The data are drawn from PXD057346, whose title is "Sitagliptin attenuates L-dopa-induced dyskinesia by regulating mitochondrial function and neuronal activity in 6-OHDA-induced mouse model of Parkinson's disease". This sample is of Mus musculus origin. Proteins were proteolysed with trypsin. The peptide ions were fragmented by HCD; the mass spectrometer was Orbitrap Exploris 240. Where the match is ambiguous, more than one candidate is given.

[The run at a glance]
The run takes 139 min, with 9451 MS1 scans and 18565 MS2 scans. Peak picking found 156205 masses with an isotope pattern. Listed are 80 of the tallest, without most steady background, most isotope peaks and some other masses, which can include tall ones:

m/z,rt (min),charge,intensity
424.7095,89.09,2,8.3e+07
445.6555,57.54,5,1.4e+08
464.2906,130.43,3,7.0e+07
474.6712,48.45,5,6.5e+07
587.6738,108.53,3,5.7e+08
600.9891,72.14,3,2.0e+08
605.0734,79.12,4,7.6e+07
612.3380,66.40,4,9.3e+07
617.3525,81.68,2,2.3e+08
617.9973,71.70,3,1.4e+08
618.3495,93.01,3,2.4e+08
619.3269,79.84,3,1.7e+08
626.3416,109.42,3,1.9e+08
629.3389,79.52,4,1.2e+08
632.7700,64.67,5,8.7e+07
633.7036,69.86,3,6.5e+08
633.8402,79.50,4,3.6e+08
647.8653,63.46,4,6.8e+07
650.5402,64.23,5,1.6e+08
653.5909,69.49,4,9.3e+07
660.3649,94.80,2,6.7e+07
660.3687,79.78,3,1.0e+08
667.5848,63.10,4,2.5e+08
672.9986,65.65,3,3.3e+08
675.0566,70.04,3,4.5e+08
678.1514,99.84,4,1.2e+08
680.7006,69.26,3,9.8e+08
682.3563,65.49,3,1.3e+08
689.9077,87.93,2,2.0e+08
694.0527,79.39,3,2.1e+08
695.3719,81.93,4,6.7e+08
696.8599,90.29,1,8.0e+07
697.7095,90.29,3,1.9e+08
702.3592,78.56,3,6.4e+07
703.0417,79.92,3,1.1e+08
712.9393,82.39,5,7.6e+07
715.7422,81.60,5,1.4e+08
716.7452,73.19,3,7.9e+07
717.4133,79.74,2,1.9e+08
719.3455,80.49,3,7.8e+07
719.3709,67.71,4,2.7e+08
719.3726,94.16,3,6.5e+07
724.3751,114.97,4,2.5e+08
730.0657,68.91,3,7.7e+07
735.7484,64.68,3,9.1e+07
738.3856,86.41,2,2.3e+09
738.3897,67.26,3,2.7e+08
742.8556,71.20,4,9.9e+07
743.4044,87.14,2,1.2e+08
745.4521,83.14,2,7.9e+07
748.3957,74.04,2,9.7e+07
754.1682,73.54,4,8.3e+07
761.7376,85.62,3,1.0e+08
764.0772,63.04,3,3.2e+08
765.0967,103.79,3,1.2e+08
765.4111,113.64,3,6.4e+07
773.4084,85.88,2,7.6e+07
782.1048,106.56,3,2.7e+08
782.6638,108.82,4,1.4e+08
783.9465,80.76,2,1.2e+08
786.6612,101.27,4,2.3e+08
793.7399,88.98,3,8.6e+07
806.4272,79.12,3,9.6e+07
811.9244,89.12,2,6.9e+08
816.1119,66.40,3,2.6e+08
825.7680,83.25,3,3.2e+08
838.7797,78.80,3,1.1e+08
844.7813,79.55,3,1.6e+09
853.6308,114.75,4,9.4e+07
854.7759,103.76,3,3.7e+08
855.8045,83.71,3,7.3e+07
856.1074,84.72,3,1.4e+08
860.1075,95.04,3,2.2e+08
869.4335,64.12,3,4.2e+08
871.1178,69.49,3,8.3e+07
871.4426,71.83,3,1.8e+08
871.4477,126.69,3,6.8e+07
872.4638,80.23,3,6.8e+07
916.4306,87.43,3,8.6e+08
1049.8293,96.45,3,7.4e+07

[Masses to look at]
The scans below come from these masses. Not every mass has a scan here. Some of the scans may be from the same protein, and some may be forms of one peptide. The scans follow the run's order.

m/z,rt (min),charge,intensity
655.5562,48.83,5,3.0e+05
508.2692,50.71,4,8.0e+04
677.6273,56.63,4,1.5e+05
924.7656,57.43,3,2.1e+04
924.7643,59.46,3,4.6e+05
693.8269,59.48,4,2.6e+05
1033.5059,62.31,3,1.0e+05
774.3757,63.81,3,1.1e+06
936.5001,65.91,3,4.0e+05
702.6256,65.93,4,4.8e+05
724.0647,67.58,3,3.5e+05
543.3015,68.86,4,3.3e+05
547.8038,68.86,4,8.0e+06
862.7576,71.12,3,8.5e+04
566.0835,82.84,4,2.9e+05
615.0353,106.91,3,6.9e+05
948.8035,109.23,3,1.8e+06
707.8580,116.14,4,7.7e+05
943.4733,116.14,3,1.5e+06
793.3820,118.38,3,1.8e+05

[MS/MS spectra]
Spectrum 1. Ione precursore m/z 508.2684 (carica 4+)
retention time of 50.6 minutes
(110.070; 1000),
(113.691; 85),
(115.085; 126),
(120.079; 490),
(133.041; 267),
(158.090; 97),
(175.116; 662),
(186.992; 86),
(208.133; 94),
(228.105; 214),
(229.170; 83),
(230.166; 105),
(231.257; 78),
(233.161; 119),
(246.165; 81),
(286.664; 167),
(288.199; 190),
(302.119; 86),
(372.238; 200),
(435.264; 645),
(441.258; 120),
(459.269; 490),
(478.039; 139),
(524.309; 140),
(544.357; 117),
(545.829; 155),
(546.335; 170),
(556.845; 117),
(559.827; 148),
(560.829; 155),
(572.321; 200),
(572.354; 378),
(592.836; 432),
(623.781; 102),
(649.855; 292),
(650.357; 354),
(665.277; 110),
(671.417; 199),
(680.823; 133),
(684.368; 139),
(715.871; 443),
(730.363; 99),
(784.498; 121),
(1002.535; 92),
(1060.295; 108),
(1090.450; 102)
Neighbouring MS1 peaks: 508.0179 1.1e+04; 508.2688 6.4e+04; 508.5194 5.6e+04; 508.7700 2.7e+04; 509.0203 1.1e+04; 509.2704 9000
Matched peaks: 110.070 Imm-H | 120.079 Imm-F | 133.041 Imm-C(cam) | 158.090 y1-17 | 175.116 y1 | 230.166 whole tag | 286.664 y4^2 | 288.199 y2 | 372.238 b2 | 435.264 y3 | 441.258 b3-18 | 459.269 b3 | 544.357 a4 | 572.321 y4 | 572.354 b4 | 592.836 b9^2 | 623.781 y9^2 | 649.855 b10^2 | 650.357 b10^2+i | 671.417 b5 | 784.498 b6 | 1090.450 y8
Call: [TMT6plex]-AASIVLREDNC[Carbamidomethyl]HFLR 99%
Protein: Rap guanine nucleotide exchange factor 4 (Rapgef4, Q9EQZ6)

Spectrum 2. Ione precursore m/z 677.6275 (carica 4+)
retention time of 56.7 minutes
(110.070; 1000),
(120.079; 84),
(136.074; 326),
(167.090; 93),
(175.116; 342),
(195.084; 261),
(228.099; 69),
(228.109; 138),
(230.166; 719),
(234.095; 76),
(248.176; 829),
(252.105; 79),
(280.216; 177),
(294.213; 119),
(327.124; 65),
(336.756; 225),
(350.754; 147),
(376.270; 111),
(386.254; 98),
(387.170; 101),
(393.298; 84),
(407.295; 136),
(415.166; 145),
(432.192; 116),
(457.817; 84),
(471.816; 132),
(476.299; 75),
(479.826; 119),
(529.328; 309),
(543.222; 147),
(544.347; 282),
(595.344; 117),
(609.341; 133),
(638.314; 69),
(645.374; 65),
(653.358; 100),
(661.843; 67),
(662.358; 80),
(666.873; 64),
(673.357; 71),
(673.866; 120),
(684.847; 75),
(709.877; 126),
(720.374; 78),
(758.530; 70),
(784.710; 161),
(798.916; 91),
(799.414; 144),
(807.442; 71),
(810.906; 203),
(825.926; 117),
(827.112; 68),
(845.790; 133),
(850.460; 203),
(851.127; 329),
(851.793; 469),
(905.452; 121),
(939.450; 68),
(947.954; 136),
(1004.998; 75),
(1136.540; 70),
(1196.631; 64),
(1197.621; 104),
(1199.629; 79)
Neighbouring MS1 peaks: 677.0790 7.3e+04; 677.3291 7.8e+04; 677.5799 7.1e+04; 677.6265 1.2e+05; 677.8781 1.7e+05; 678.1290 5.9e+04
Matched peaks: 175.116 y1 | 230.166 whole tag | 294.213 b1^2 | 350.754 b2^2 | 407.295 b3^2 | 471.816 b4^2 | 479.826 y6^2 | 529.328 b5^2 | 544.347 y7^2 | 609.341 b6^2 | 645.374 y9^2 | 709.877 b8^2 | 758.530 y4 | 807.442 b15^3 | 810.906 b10^2 | 825.926 y12^2 | 939.450 y14-17^2 | 947.954 y14^2
Call: [TMT6plex]-K[TMT6plex]IIEDC[Carbamidomethyl]SNSDETVK[TMT6plex]LLR 99%
Protein: Ubiquitin carboxyl-terminal hydrolase 9X (Usp9x, P70398)

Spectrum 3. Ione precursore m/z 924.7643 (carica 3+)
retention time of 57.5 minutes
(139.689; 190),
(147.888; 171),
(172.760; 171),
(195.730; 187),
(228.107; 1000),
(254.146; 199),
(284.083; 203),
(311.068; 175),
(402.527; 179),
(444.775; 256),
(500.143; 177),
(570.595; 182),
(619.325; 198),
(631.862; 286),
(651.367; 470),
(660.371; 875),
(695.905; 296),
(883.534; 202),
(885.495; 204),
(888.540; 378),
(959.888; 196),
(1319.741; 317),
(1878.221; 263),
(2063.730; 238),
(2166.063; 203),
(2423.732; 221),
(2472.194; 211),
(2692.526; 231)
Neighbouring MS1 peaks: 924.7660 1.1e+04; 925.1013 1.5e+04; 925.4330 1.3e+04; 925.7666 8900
Matched peaks: 444.775 b4^2 | 631.862 b8^2 | 651.367 b9-18^2 | 660.371 b9^2 | 888.540 b4 | 1319.741 b9
Call: [TMT6plex]-K[TMT6plex]VSDVTSSGVQSFDEEEGDANN 60%
Protein: Protein FAM131B (Fam131b, Q3TY60), if the peptide is right

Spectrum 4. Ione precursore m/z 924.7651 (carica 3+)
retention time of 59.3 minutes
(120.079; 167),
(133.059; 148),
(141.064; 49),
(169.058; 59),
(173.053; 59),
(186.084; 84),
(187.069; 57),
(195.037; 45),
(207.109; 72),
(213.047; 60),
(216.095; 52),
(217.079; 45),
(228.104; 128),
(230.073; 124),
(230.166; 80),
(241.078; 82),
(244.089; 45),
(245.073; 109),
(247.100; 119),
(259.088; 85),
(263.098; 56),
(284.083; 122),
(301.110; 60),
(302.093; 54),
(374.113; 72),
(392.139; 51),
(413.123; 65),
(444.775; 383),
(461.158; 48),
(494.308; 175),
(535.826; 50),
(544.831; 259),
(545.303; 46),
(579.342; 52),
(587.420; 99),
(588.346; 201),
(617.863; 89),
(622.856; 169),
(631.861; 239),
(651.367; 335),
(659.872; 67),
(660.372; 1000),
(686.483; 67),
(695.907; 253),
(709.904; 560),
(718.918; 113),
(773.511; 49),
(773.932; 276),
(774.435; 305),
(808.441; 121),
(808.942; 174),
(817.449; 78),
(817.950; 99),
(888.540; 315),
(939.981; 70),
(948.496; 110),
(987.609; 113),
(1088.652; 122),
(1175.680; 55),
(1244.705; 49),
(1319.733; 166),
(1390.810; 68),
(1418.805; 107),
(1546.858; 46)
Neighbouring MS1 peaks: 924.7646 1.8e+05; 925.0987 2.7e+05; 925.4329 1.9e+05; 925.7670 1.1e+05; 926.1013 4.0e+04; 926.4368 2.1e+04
Matched peaks: 120.079 Imm-F | 133.059 y1 | 169.058 EG-18 internal | 173.053 GD internal | 186.084 AN internal | 187.069 EG internal | 216.095 QS internal | 217.079 DE-28 internal | 230.073 y2-17 | 230.166 whole tag | 241.078 EE-18 internal | 244.089 GDA internal | 245.073 DE internal | 247.100 y2 | 259.088 EE internal | 263.098 FD internal | 284.083 EGD-18 internal | 301.110 y3-17 | 302.093 EGD internal | 374.113 DEE internal | 392.139 FDE internal | 444.775 b4^2 | 494.308 b5^2 | 535.826 b6-18^2 | 544.831 b6^2 | 579.342 b7-18^2 | 587.420 b1 | 588.346 b7^2 | 622.856 b8-18^2 | 631.861 b8^2 | 651.367 b9-18^2 | 660.372 b9^2 | 686.483 b2 | 709.904 b10^2 | 773.511 b3 | 773.932 b11^2 | 774.435 b11^2+i | 808.441 b12-18^2 | 808.942 b12-17^2 | 817.449 b12^2 | 817.950 b12^2+i | 888.540 b4 | 939.981 b14-17^2 | 948.496 b14^2 | 987.609 b5 | 1088.652 b6 | 1175.680 b7 | 1244.705 b8-18 | 1319.733 b9 | 1390.810 a10 | 1418.805 b10 | 1546.858 b11
Call: [TMT6plex]-K[TMT6plex]VSDVTSSGVQSFDEEEGDANN 99%
Protein: Protein FAM131B (Fam131b, Q3TY60)

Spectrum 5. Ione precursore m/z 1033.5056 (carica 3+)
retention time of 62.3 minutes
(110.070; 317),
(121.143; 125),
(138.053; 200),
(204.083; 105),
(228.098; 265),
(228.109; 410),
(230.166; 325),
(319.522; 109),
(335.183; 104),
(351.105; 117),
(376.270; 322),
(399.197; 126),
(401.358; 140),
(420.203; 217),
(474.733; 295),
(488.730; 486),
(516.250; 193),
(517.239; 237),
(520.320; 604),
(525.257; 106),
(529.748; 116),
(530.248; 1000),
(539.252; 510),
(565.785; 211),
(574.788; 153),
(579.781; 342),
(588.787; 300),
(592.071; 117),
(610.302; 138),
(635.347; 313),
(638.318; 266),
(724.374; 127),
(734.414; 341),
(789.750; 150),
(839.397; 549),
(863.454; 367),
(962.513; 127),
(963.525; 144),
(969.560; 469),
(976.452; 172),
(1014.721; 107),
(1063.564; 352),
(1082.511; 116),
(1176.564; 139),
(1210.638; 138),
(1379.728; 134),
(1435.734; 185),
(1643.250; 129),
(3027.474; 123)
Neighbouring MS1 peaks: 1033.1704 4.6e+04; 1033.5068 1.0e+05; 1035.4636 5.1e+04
Matched peaks: 110.070 Imm-H | 230.166 whole tag | 376.270 y1 | 420.203 b5^2 | 488.730 b6^2 | 520.320 y3 | 530.248 b7-18^2 | 539.252 b7^2 | 579.781 b8-18^2 | 588.787 b8^2 | 635.347 y4 | 638.318 b9^2 | 724.374 b4 | 734.414 y5 | 839.397 b5 | 863.454 y6 | 962.513 y7 | 976.452 b6 | 1063.564 y8 | 1176.564 b8 | 1210.638 y9 | 1435.734 y12
Call: [TMT6plex]-LHDEDHTVVASNN[Deamidated]GPAFTVEVDGSK[TMT6plex] isolated at M+1 75%; or [TMT6plex]-LHDEDHTVVASN[Deamidated]N[Deamidated]GPAFTVEVDGSK[TMT6plex] 5%; or [TMT6plex]-LHDEDHTVVASN[Deamidated]NGPAFTVEVDGSK[TMT6plex] isolated at M+1 5%
Either deamidation, or the instrument picked a heavier isotope.
Protein: Propionyl-CoA carboxylase alpha chain, mitochondrial (Pcca, Q91ZA3)

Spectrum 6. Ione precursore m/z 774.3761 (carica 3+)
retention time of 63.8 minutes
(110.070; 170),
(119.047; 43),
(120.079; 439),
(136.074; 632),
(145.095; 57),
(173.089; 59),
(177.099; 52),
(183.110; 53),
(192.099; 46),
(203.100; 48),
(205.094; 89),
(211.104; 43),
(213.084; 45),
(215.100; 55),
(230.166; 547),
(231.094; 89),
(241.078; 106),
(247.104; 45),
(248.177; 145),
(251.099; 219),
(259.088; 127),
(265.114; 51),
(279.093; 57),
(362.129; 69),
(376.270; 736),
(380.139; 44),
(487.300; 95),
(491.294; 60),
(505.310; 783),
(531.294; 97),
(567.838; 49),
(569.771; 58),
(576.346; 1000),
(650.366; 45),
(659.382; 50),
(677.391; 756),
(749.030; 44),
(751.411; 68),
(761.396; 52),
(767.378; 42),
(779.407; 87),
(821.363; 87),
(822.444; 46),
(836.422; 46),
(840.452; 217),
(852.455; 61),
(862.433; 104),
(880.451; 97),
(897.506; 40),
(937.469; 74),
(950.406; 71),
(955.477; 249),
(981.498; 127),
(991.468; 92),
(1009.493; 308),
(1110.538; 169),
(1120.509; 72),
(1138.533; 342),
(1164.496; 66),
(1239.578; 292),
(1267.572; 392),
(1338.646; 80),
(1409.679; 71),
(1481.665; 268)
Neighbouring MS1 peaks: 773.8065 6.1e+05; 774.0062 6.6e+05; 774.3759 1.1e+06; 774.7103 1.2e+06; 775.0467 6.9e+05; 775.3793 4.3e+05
Matched peaks: 120.079 Imm-F | 136.074 Imm-Y | 145.095 TA-28 internal | 173.089 TA internal | 177.099 a2 | 203.100 TT internal | 205.094 b2 | 213.084 TE-18 internal | 215.100 VD internal | 230.166 whole tag | 231.094 TE internal | 241.078 EE-18 internal | 247.104 YT-18 internal | 251.099 DY-28 internal | 259.088 EE internal | 265.114 YT internal | 279.093 DY internal | 362.129 DYT-18 internal | 376.270 y1 | 380.139 DYT internal | 487.300 y2-18 | 505.310 y2 | 531.294 b5 | 569.771 b10^2 | 576.346 y3 | 659.382 y4-18 | 677.391 y4 | 751.411 a7 | 761.396 b7-18 | 779.407 b7 | 822.444 y5-18 | 840.452 y5 | 852.455 a8 | 880.451 b8 | 937.469 y6-18 | 955.477 y6 | 981.498 a9 | 1009.493 b9 | 1110.538 a10 | 1138.533 b10 | 1239.578 a11 | 1267.572 b11 | 1481.665 b13
Call: FGIGRFTTEEEVDYTAEK[TMT6plex] 99%
Protein: Cysteine desulfurase (Nfs1, Q9Z1J3)

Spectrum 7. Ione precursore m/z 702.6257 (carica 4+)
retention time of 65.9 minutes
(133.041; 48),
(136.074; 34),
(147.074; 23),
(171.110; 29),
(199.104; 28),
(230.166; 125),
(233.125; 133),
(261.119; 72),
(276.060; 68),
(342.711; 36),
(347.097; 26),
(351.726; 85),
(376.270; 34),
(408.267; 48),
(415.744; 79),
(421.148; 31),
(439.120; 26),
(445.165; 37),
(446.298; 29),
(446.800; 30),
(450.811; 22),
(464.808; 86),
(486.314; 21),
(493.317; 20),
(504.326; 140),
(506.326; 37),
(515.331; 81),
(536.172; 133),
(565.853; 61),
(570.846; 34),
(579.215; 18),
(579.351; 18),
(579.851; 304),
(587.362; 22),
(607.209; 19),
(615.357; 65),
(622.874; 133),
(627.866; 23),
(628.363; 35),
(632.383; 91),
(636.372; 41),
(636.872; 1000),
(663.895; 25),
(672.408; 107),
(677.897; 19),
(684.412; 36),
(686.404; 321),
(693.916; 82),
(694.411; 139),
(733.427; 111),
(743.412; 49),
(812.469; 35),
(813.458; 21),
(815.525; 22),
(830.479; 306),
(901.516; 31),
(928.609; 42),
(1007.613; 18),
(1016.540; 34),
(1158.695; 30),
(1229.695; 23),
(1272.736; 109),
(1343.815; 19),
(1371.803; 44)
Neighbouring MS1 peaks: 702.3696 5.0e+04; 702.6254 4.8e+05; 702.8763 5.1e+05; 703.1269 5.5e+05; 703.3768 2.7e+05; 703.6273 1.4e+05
Matched peaks: 133.041 Imm-C(cam) | 136.074 Imm-Y | 147.074 y1 | 171.110 PT-28 internal | 199.104 PT internal | 230.166 whole tag | 233.125 PY-28 internal | 261.119 PY internal | 276.060 C[Carbamidomethyl]D internal | 347.097 C[Carbamidomethyl]DA internal | 351.726 b2^2 | 408.267 b3^2 | 415.744 y5^2 | 421.148 PYC[Carbamidomethyl] internal | 439.120 YC[Carbamidomethyl]D internal | 464.808 b4^2 | 486.314 y2-18 | 504.326 y2 | 506.326 b5-18^2 | 515.331 b5^2 | 536.172 PYC[Carbamidomethyl]D internal | 570.846 b6-18^2 | 579.851 b6^2 | 587.362 TQK[TMT6plex] internal | 607.209 PYC[Carbamidomethyl]DA internal | 615.357 y3-17 | 627.866 b7-18^2 | 628.363 b7-17^2 | 632.383 y3 | 636.872 b7^2 | 677.897 b8-17^2 | 684.412 PTQK[TMT6plex] internal | 686.404 b8^2 | 733.427 y4 | 812.469 y5-18 | 813.458 y5-17 | 815.525 b3 | 830.479 y5 | 901.516 y6 | 928.609 b4 | 1016.540 y7 | 1158.695 b6 | 1272.736 b7 | 1343.815 a8 | 1371.803 b8
Call: [TMT6plex]-K[TMT6plex]DLLTENVPYC[Carbamidomethyl]DAPTQK[TMT6plex]Q 99%
Protein: Complex III assembly factor LYRM7 (Lyrm7, Q9DA03)

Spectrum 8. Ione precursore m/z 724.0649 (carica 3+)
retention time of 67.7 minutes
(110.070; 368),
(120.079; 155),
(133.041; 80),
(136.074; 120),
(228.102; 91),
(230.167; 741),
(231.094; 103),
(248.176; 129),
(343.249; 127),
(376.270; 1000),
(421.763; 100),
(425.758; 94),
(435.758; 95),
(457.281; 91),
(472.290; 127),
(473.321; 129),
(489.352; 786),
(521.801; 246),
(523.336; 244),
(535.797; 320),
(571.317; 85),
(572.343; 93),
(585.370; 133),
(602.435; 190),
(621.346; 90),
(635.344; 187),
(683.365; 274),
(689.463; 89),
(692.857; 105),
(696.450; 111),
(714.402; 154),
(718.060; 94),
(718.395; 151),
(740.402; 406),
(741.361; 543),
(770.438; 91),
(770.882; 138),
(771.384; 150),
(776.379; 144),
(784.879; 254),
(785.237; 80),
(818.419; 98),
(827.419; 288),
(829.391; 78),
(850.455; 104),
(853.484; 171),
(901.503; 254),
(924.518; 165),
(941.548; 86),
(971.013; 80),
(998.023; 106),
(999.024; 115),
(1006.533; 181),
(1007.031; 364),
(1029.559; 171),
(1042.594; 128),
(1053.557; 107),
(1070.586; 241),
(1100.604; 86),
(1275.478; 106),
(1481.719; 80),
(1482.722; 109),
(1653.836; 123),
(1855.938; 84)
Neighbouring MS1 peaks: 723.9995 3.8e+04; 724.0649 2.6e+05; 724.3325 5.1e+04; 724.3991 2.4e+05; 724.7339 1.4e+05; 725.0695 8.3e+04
Matched peaks: 230.167 whole tag | 343.249 b1 | 376.270 y1 | 435.758 b5^2 | 472.290 b2 | 489.352 y2 | 535.797 b7^2 | 571.317 b8^2 | 602.435 y3 | 635.344 b9^2 | 689.463 y4 | 692.857 b10^2 | 718.060 precursor-18^3 | 718.395 precursor-17^3 | 740.402 b4-17 | 741.361 b11^2 | 784.879 b12^2 | 853.484 b5-17 | 901.503 y6 | 924.518 b6-17 | 941.548 b6 | 1029.559 y7 | 1042.594 a7 | 1053.557 b7-17 | 1070.586 b7 | 1100.604 y8 | 1481.719 b11 | 1482.722 b11+i
Call: [TMT6plex]-IERELAEAQDD[Dehydrated]SILK[TMT6plex] 85%; or [TMT6plex]-IERELAEAQD[Dehydrated]DSILK[TMT6plex] 5%
These differ only in where the modification sits.
Protein: ATP synthase F(0) complex subunit e, mitochondrial (Atp5me, Q06185)

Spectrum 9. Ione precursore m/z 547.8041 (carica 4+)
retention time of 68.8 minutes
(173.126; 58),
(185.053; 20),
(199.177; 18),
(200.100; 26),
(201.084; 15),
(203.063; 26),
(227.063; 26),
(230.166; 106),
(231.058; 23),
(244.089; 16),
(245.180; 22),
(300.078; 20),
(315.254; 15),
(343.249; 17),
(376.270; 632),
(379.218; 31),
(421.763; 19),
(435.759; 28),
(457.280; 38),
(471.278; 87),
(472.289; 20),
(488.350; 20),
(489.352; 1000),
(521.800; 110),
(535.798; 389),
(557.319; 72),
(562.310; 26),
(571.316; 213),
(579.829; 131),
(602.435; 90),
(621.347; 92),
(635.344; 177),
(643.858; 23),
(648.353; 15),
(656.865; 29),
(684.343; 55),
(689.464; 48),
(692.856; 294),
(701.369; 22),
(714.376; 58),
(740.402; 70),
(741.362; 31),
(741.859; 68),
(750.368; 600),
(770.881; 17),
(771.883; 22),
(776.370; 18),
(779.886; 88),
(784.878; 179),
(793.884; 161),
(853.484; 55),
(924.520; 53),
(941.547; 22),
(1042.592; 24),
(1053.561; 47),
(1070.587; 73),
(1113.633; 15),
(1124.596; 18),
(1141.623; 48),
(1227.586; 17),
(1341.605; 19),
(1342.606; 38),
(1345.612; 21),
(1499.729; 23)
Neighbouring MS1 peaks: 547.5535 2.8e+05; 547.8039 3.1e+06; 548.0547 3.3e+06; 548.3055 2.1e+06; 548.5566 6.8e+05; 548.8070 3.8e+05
Compared with scan 8, the neutral mass is about 18.01 Da heavier. Recurring here: scan 8's b7^2, b8^2, b9^2, b10^2, y1, y2, y3 and y4. Shifted by that mass, divided by the ion's charge: that scan's b11 to 1499.729, b11^2 to 750.368, b12^2 to 793.884.
Matched peaks: 185.053 DS-18 internal | 200.100 AQ internal | 201.084 AE internal | 203.063 DS internal | 230.166 whole tag | 231.058 DD internal | 244.089 QD internal | 245.180 y2^2 | 315.254 a1 | 343.249 b1 | 376.270 y1 | 379.218 b4^2 | 435.759 b5^2 | 471.278 b6^2 | 472.289 b2 | 489.352 y2 | 535.798 b7^2 | 562.310 b8-18^2 | 571.316 b8^2 | 602.435 y3 | 635.344 b9^2 | 684.343 b10-17^2 | 689.464 y4 | 692.856 b10^2 | 740.402 b4-17 | 741.362 b11-18^2 | 741.859 b11-17^2 | 750.368 b11^2 | 784.878 b12-18^2 | 793.884 b12^2 | 853.484 b5-17 | 924.520 b6-17 | 941.547 b6 | 1042.592 a7 | 1053.561 b7-17 | 1070.587 b7 | 1113.633 a8 | 1124.596 b8-17 | 1141.623 b8 | 1499.729 b11
Call: [TMT6plex]-IERELAEAQDDSILK[TMT6plex] 99%
Protein: ATP synthase F(0) complex subunit e, mitochondrial (Atp5me, Q06185)

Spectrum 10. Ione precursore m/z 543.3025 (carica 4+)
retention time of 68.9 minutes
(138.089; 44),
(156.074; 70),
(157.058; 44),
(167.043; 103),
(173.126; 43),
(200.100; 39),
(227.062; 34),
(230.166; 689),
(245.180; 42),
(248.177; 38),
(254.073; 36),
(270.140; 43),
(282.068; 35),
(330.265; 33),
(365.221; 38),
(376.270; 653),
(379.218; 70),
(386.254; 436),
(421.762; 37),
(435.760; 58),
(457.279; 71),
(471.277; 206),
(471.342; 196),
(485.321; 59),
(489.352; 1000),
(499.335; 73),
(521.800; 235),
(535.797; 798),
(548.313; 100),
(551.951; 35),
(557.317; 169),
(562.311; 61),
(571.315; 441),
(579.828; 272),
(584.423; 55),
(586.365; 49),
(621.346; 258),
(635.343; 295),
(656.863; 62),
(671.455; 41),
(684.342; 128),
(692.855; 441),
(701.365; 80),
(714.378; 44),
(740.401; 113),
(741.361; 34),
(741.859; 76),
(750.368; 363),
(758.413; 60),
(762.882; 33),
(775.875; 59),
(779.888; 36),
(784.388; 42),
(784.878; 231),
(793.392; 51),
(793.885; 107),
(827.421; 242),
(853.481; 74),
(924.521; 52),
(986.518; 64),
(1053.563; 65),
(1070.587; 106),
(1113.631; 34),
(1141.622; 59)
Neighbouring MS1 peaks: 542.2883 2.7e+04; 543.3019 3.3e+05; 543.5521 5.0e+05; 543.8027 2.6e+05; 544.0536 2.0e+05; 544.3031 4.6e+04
Matched peaks: -
Call: no confident match

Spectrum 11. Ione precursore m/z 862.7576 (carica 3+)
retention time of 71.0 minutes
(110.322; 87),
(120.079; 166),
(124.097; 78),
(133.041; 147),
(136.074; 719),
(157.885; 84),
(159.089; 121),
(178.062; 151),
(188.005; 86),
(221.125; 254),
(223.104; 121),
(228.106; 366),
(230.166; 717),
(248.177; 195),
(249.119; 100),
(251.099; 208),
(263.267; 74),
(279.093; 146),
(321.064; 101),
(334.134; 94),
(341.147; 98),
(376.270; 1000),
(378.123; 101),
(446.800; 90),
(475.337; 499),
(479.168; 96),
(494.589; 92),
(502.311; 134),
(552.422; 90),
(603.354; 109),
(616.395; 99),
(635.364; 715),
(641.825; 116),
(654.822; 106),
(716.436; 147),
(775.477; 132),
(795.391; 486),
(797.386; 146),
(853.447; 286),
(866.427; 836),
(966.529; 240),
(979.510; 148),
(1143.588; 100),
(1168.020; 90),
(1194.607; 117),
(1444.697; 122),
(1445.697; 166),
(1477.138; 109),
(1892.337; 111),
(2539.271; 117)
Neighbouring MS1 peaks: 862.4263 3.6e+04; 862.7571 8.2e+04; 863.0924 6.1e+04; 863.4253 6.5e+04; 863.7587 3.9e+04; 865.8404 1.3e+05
Matched peaks: 120.079 Imm-F | 133.041 Imm-C(cam) | 136.074 Imm-Y | 221.125 TF-28 internal | 223.104 a2 | 230.166 whole tag | 249.119 TF internal | 251.099 b2 | 279.093 DY internal | 321.064 C[Carbamidomethyl]C[Carbamidomethyl] internal | 334.134 b3-18 | 376.270 y1 | 378.123 FDD internal | 475.337 y2 | 479.168 TFDD internal | 502.311 SGK[TMT6plex] internal | 603.354 TSGK[TMT6plex] internal | 635.364 y3 | 795.391 y4 | 853.447 b6 | 866.427 y5 | 966.529 b7 | 979.510 y6 | 1444.697 b11 | 1445.697 b11+i
Call: YSTSGK[TMT6plex]ITFDDYIAC[Carbamidomethyl]C[Carbamidomethyl]VK[TMT6plex] 99%
Protein: Sorcin (Sri, Q6P069)

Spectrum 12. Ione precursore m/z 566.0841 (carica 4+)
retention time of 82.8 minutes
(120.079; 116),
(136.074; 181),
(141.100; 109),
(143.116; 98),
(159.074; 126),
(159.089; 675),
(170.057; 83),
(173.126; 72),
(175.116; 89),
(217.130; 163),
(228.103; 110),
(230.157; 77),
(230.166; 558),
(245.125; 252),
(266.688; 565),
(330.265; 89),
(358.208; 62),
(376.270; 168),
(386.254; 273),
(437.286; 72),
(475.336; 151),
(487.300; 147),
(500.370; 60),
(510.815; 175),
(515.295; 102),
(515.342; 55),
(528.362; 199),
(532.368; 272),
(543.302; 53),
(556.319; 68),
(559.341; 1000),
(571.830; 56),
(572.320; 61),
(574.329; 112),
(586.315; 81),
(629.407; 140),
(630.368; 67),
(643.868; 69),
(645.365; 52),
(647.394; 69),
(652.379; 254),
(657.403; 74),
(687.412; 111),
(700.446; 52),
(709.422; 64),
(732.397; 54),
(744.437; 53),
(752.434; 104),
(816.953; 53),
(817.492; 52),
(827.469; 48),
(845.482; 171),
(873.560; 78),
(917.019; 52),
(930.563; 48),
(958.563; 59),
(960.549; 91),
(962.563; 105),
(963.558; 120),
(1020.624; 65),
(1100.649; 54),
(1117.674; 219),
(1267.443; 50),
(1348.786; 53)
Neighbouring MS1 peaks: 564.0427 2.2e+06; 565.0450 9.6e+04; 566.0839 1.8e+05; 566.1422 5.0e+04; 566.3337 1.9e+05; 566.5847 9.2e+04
Matched peaks: 120.079 Imm-F | 159.074 b2 | 159.089 Imm-W | 175.116 y1 | 217.130 PF-28 internal | 230.166 whole tag | 245.125 PF internal | 266.688 y2^2 | 358.208 PFL internal | 437.286 y5^2 | 487.300 K[TMT6plex]E internal | 510.815 y6^2 | 515.342 y2-17 | 528.362 GIK[TMT6plex] internal | 532.368 y2 | 556.319 K[TMT6plex]ES-18 internal | 559.341 y7^2 | 574.329 K[TMT6plex]ES internal | 586.315 PFLID internal | 629.407 b4 | 630.368 y3-17 | 643.868 y8-17^2 | 647.394 y3 | 652.379 y8^2 | 657.403 GIK[TMT6plex]E internal | 687.412 IK[TMT6plex]ES internal | 752.434 y10^2 | 816.953 y11^2 | 827.469 b6-18 | 845.482 b6 | 873.560 y5 | 930.563 a7 | 958.563 b7 | 1020.624 y6 | 1100.649 y7-17 | 1117.674 y7
Call: TGIK[TMT6plex]ESLWPFLIDK[TMT6plex]R 99%
Protein: Methionine adenosyltransferase 2 subunit beta (Mat2b, Q99LB6)

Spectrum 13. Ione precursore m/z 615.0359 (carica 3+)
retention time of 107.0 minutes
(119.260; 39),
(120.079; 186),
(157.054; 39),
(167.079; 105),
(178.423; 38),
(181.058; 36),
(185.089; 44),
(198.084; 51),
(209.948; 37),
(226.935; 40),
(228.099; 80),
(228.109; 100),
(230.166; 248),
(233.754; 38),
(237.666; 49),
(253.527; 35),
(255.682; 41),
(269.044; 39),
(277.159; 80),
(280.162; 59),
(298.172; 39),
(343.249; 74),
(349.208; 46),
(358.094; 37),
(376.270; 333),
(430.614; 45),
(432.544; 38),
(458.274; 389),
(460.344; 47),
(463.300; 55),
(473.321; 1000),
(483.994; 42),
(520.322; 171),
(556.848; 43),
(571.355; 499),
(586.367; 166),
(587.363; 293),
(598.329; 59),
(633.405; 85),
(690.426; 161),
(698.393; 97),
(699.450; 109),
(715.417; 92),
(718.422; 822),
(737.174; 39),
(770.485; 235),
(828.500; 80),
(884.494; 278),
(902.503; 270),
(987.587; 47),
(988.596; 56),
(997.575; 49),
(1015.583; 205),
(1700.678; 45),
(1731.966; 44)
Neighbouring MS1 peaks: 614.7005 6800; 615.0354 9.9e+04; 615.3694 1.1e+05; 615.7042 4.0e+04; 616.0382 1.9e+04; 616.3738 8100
Matched peaks: 120.079 Imm-F | 167.079 PS-18 internal | 185.089 PS internal | 230.166 whole tag | 280.162 PSL-18 internal | 298.172 PSL internal | 343.249 b1 | 376.270 y1 | 458.274 b2 | 473.321 y2 | 571.355 b3 | 587.363 y3 | 690.426 a4 | 698.393 y4-17 | 715.417 y4 | 718.422 b4 | 828.500 y5 | 884.494 b6-18 | 902.503 b6 | 987.587 a7 | 988.596 a7+i | 997.575 b7-18 | 1015.583 b7
Call: [TMT6plex]-IDLFPSLLQNPK[TMT6plex] 99%
Protein: Zinc finger protein 318 (Znf318, Q99PP2)

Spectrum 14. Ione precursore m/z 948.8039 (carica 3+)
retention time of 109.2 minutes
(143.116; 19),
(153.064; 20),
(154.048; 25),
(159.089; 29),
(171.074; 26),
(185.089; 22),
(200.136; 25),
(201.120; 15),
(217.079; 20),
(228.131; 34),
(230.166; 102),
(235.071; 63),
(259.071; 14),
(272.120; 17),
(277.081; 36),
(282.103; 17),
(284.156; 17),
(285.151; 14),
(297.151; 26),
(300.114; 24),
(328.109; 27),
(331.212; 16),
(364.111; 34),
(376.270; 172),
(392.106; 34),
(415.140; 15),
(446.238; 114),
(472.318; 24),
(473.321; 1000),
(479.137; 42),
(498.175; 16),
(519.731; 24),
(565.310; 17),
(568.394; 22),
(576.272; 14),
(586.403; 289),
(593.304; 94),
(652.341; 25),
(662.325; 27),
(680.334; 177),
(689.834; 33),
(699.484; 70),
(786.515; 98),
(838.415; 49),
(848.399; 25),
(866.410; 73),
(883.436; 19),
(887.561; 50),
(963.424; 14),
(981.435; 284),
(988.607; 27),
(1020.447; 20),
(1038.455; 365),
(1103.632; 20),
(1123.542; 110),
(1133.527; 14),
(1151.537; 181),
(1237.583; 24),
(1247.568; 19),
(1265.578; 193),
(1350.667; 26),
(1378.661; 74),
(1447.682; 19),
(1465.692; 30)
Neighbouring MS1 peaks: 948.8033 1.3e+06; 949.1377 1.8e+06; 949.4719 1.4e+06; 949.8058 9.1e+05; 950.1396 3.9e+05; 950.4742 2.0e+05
Matched peaks: 159.089 Imm-W | 200.136 IN-28 internal | 201.120 LS internal | 217.079 DT internal | 228.131 IN internal | 230.166 whole tag | 235.071 SM[Oxidation] internal | 259.071 M[Oxidation]E-18 internal | 277.081 M[Oxidation]E internal | 285.151 GIN internal | 331.212 b1 | 364.111 SM[Oxidation]E internal | 376.270 y1 | 392.106 M[Oxidation]ED internal | 446.238 b2 | 473.321 y2 | 479.137 SM[Oxidation]ED internal | 565.310 a3 | 568.394 y3-18 | 586.403 y3 | 593.304 b3 | 652.341 a4 | 662.325 b4-18 | 680.334 b4 | 699.484 y4 | 786.515 y5 | 838.415 a5 | 848.399 b5-18 | 866.410 b5 | 887.561 y6 | 963.424 b6-18 | 981.435 b6 | 988.607 y7 | 1020.447 b7-18 | 1038.455 b7 | 1103.632 y8 | 1123.542 a8 | 1133.527 b8-18 | 1151.537 b8 | 1237.583 a9 | 1247.568 b9-18 | 1265.578 b9 | 1350.667 a10 | 1378.661 b10 | 1447.682 b11-18 | 1465.692 b11
Call: [TMT6plex]-TDFSWDGINLSM[Oxidation]EDTTSILPK[TMT6plex] 99%
Protein: Protein FAM131B (Fam131b, Q3TY60)

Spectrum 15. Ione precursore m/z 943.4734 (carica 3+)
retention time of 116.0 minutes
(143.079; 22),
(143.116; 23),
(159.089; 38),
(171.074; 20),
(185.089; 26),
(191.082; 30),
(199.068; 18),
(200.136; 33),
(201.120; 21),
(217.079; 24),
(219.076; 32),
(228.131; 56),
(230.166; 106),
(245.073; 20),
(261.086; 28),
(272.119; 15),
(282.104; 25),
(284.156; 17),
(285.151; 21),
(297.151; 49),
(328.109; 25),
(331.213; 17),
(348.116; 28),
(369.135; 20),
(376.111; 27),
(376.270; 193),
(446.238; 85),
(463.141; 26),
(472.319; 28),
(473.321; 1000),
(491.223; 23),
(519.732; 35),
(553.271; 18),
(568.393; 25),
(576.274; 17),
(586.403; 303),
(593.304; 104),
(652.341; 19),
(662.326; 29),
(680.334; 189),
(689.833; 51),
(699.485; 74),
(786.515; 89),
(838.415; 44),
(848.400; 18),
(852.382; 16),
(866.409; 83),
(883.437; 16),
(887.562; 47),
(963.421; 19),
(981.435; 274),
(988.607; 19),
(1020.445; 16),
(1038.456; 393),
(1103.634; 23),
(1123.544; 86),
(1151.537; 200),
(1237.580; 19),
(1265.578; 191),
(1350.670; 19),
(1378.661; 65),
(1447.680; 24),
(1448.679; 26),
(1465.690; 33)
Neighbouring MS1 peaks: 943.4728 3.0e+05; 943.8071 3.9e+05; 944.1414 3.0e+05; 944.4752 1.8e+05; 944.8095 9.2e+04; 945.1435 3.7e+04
Relative to scan 14, the neutral mass is about 15.99 Da lighter. Recurring here: scan 14's y1, y2, y3, y4, y5, y6, y7 and y8.
Matched peaks: 159.089 Imm-W | 191.082 SM-28 internal | 199.068 DT-18 internal | 200.136 IN-28 internal | 201.120 LS internal | 217.079 DT internal | 219.076 SM internal | 228.131 IN internal | 230.166 whole tag | 245.073 ED internal | 261.086 ME internal | 285.151 GIN internal | 331.213 b1 | 348.116 SME internal | 376.111 MED internal | 376.270 y1 | 446.238 b2 | 463.141 SMED internal | 473.321 y2 | 568.393 y3-18 | 586.403 y3 | 593.304 b3 | 652.341 a4 | 662.326 b4-18 | 680.334 b4 | 699.485 y4 | 786.515 y5 | 838.415 a5 | 848.400 b5-18 | 866.409 b5 | 887.562 y6 | 963.421 b6-18 | 981.435 b6 | 988.607 y7 | 1020.445 b7-18 | 1038.456 b7 | 1103.634 y8 | 1123.544 a8 | 1151.537 b8 | 1237.580 a9 | 1265.578 b9 | 1350.670 a10 | 1378.661 b10 | 1447.680 b11-18 | 1448.679 b11-18+i | 1465.690 b11
Call: [TMT6plex]-TDFSWDGINLSMEDTTSILPK[TMT6plex] 99%
Protein: Protein FAM131B (Fam131b, Q3TY60)

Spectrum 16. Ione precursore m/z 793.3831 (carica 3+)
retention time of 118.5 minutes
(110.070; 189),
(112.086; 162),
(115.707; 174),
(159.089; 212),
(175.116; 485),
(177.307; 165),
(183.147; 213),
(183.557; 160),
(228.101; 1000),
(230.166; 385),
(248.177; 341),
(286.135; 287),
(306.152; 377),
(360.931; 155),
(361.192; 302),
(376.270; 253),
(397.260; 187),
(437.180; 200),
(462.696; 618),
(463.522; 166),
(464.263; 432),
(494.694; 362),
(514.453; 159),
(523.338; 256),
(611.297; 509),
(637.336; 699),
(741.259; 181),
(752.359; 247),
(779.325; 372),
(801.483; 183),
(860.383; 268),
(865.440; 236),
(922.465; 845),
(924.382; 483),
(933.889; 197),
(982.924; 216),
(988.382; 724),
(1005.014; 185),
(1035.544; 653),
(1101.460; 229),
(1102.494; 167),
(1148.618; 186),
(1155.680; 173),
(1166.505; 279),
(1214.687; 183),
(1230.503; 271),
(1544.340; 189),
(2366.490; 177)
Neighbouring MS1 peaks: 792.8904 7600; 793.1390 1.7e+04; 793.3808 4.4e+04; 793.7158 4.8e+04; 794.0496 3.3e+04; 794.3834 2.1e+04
Matched peaks: 112.086 Imm-R-17 | 159.089 Imm-W | 175.116 y1 | 230.166 whole tag | 286.135 GLD internal | 361.192 y2 | 464.263 b2 | 611.297 b3 | 637.336 y4 | 752.359 y5 | 865.440 y6 | 922.465 y7 | 924.382 b6-64 | 988.382 b6 | 1035.544 y8 | 1101.460 b7 | 1148.618 y9 | 1166.505 b8-64 | 1230.503 b8
Call: [TMT6plex]-AYM[Oxidation]M[Oxidation]DDLELIGLDYLWR 99%
Protein: Ubiquitin carboxyl-terminal hydrolase 9X (Usp9x, P70398)

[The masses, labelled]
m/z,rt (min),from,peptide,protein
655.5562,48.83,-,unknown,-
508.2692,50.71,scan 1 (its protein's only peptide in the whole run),[TMT6plex]-AASIVLREDNC[Carbamidomethyl]HFLR,Rapgef4 (rests on one peptide)
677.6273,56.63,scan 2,[TMT6plex]-K[TMT6plex]IIEDC[Carbamidomethyl]SNSDETVK[TMT6plex]LLR,Usp9x
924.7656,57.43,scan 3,[TMT6plex]-K[TMT6plex]VSDVTSSGVQSFDEEEGDANN (uncertain),"Fam131b, if the peptide is right"
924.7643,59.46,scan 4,[TMT6plex]-K[TMT6plex]VSDVTSSGVQSFDEEEGDANN,Fam131b
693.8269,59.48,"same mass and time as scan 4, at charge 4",[TMT6plex]-K[TMT6plex]VSDVTSSGVQSFDEEEGDANN,Fam131b
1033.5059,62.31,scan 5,[TMT6plex]-LHDEDHTVVASNN[Deamidated]GPAFTVEVDGSK[TMT6plex] isolated at M+1 (uncertain),Pcca
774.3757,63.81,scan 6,FGIGRFTTEEEVDYTAEK[TMT6plex],Nfs1
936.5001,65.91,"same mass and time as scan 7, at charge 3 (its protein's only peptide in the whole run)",[TMT6plex]-K[TMT6plex]DLLTENVPYC[Carbamidomethyl]DAPTQK[TMT6plex]Q,Lyrm7 (rests on one peptide)
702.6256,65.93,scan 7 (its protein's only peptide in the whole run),[TMT6plex]-K[TMT6plex]DLLTENVPYC[Carbamidomethyl]DAPTQK[TMT6plex]Q,Lyrm7 (rests on one peptide)
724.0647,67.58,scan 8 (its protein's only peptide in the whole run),[TMT6plex]-IERELAEAQDD[Dehydrated]SILK[TMT6plex] (site uncertain),Atp5me (rests on one peptide)
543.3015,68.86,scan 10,unknown,-
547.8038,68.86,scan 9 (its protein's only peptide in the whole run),[TMT6plex]-IERELAEAQDDSILK[TMT6plex],Atp5me (rests on one peptide)
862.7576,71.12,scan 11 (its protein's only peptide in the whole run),YSTSGK[TMT6plex]ITFDDYIAC[Carbamidomethyl]C[Carbamidomethyl]VK[TMT6plex],Sri (rests on one peptide)
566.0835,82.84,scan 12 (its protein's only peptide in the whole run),TGIK[TMT6plex]ESLWPFLIDK[TMT6plex]R,Mat2b (rests on one peptide)
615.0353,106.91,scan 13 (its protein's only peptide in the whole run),[TMT6plex]-IDLFPSLLQNPK[TMT6plex],Znf318 (rests on one peptide)
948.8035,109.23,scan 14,[TMT6plex]-TDFSWDGINLSM[Oxidation]EDTTSILPK[TMT6plex],Fam131b
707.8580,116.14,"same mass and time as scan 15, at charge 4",[TMT6plex]-TDFSWDGINLSMEDTTSILPK[TMT6plex],Fam131b
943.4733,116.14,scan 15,[TMT6plex]-TDFSWDGINLSMEDTTSILPK[TMT6plex],Fam131b
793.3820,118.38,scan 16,[TMT6plex]-AYM[Oxidation]M[Oxidation]DDLELIGLDYLWR,Usp9x

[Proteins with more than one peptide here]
- Scans 2 and 16: 2 peptides of Ubiquitin carboxyl-terminal hydrolase 9X (Usp9x, P70398). These scans cover residues 760-776 and 2288-2304 of its 2559 residues.
- Scans 4, 14 and 15: 2 peptides of Protein FAM131B (Fam131b, Q3TY60). These scans cover residues 22-42 and 311-332 of its 332 residues. Scan 3 may belong here too.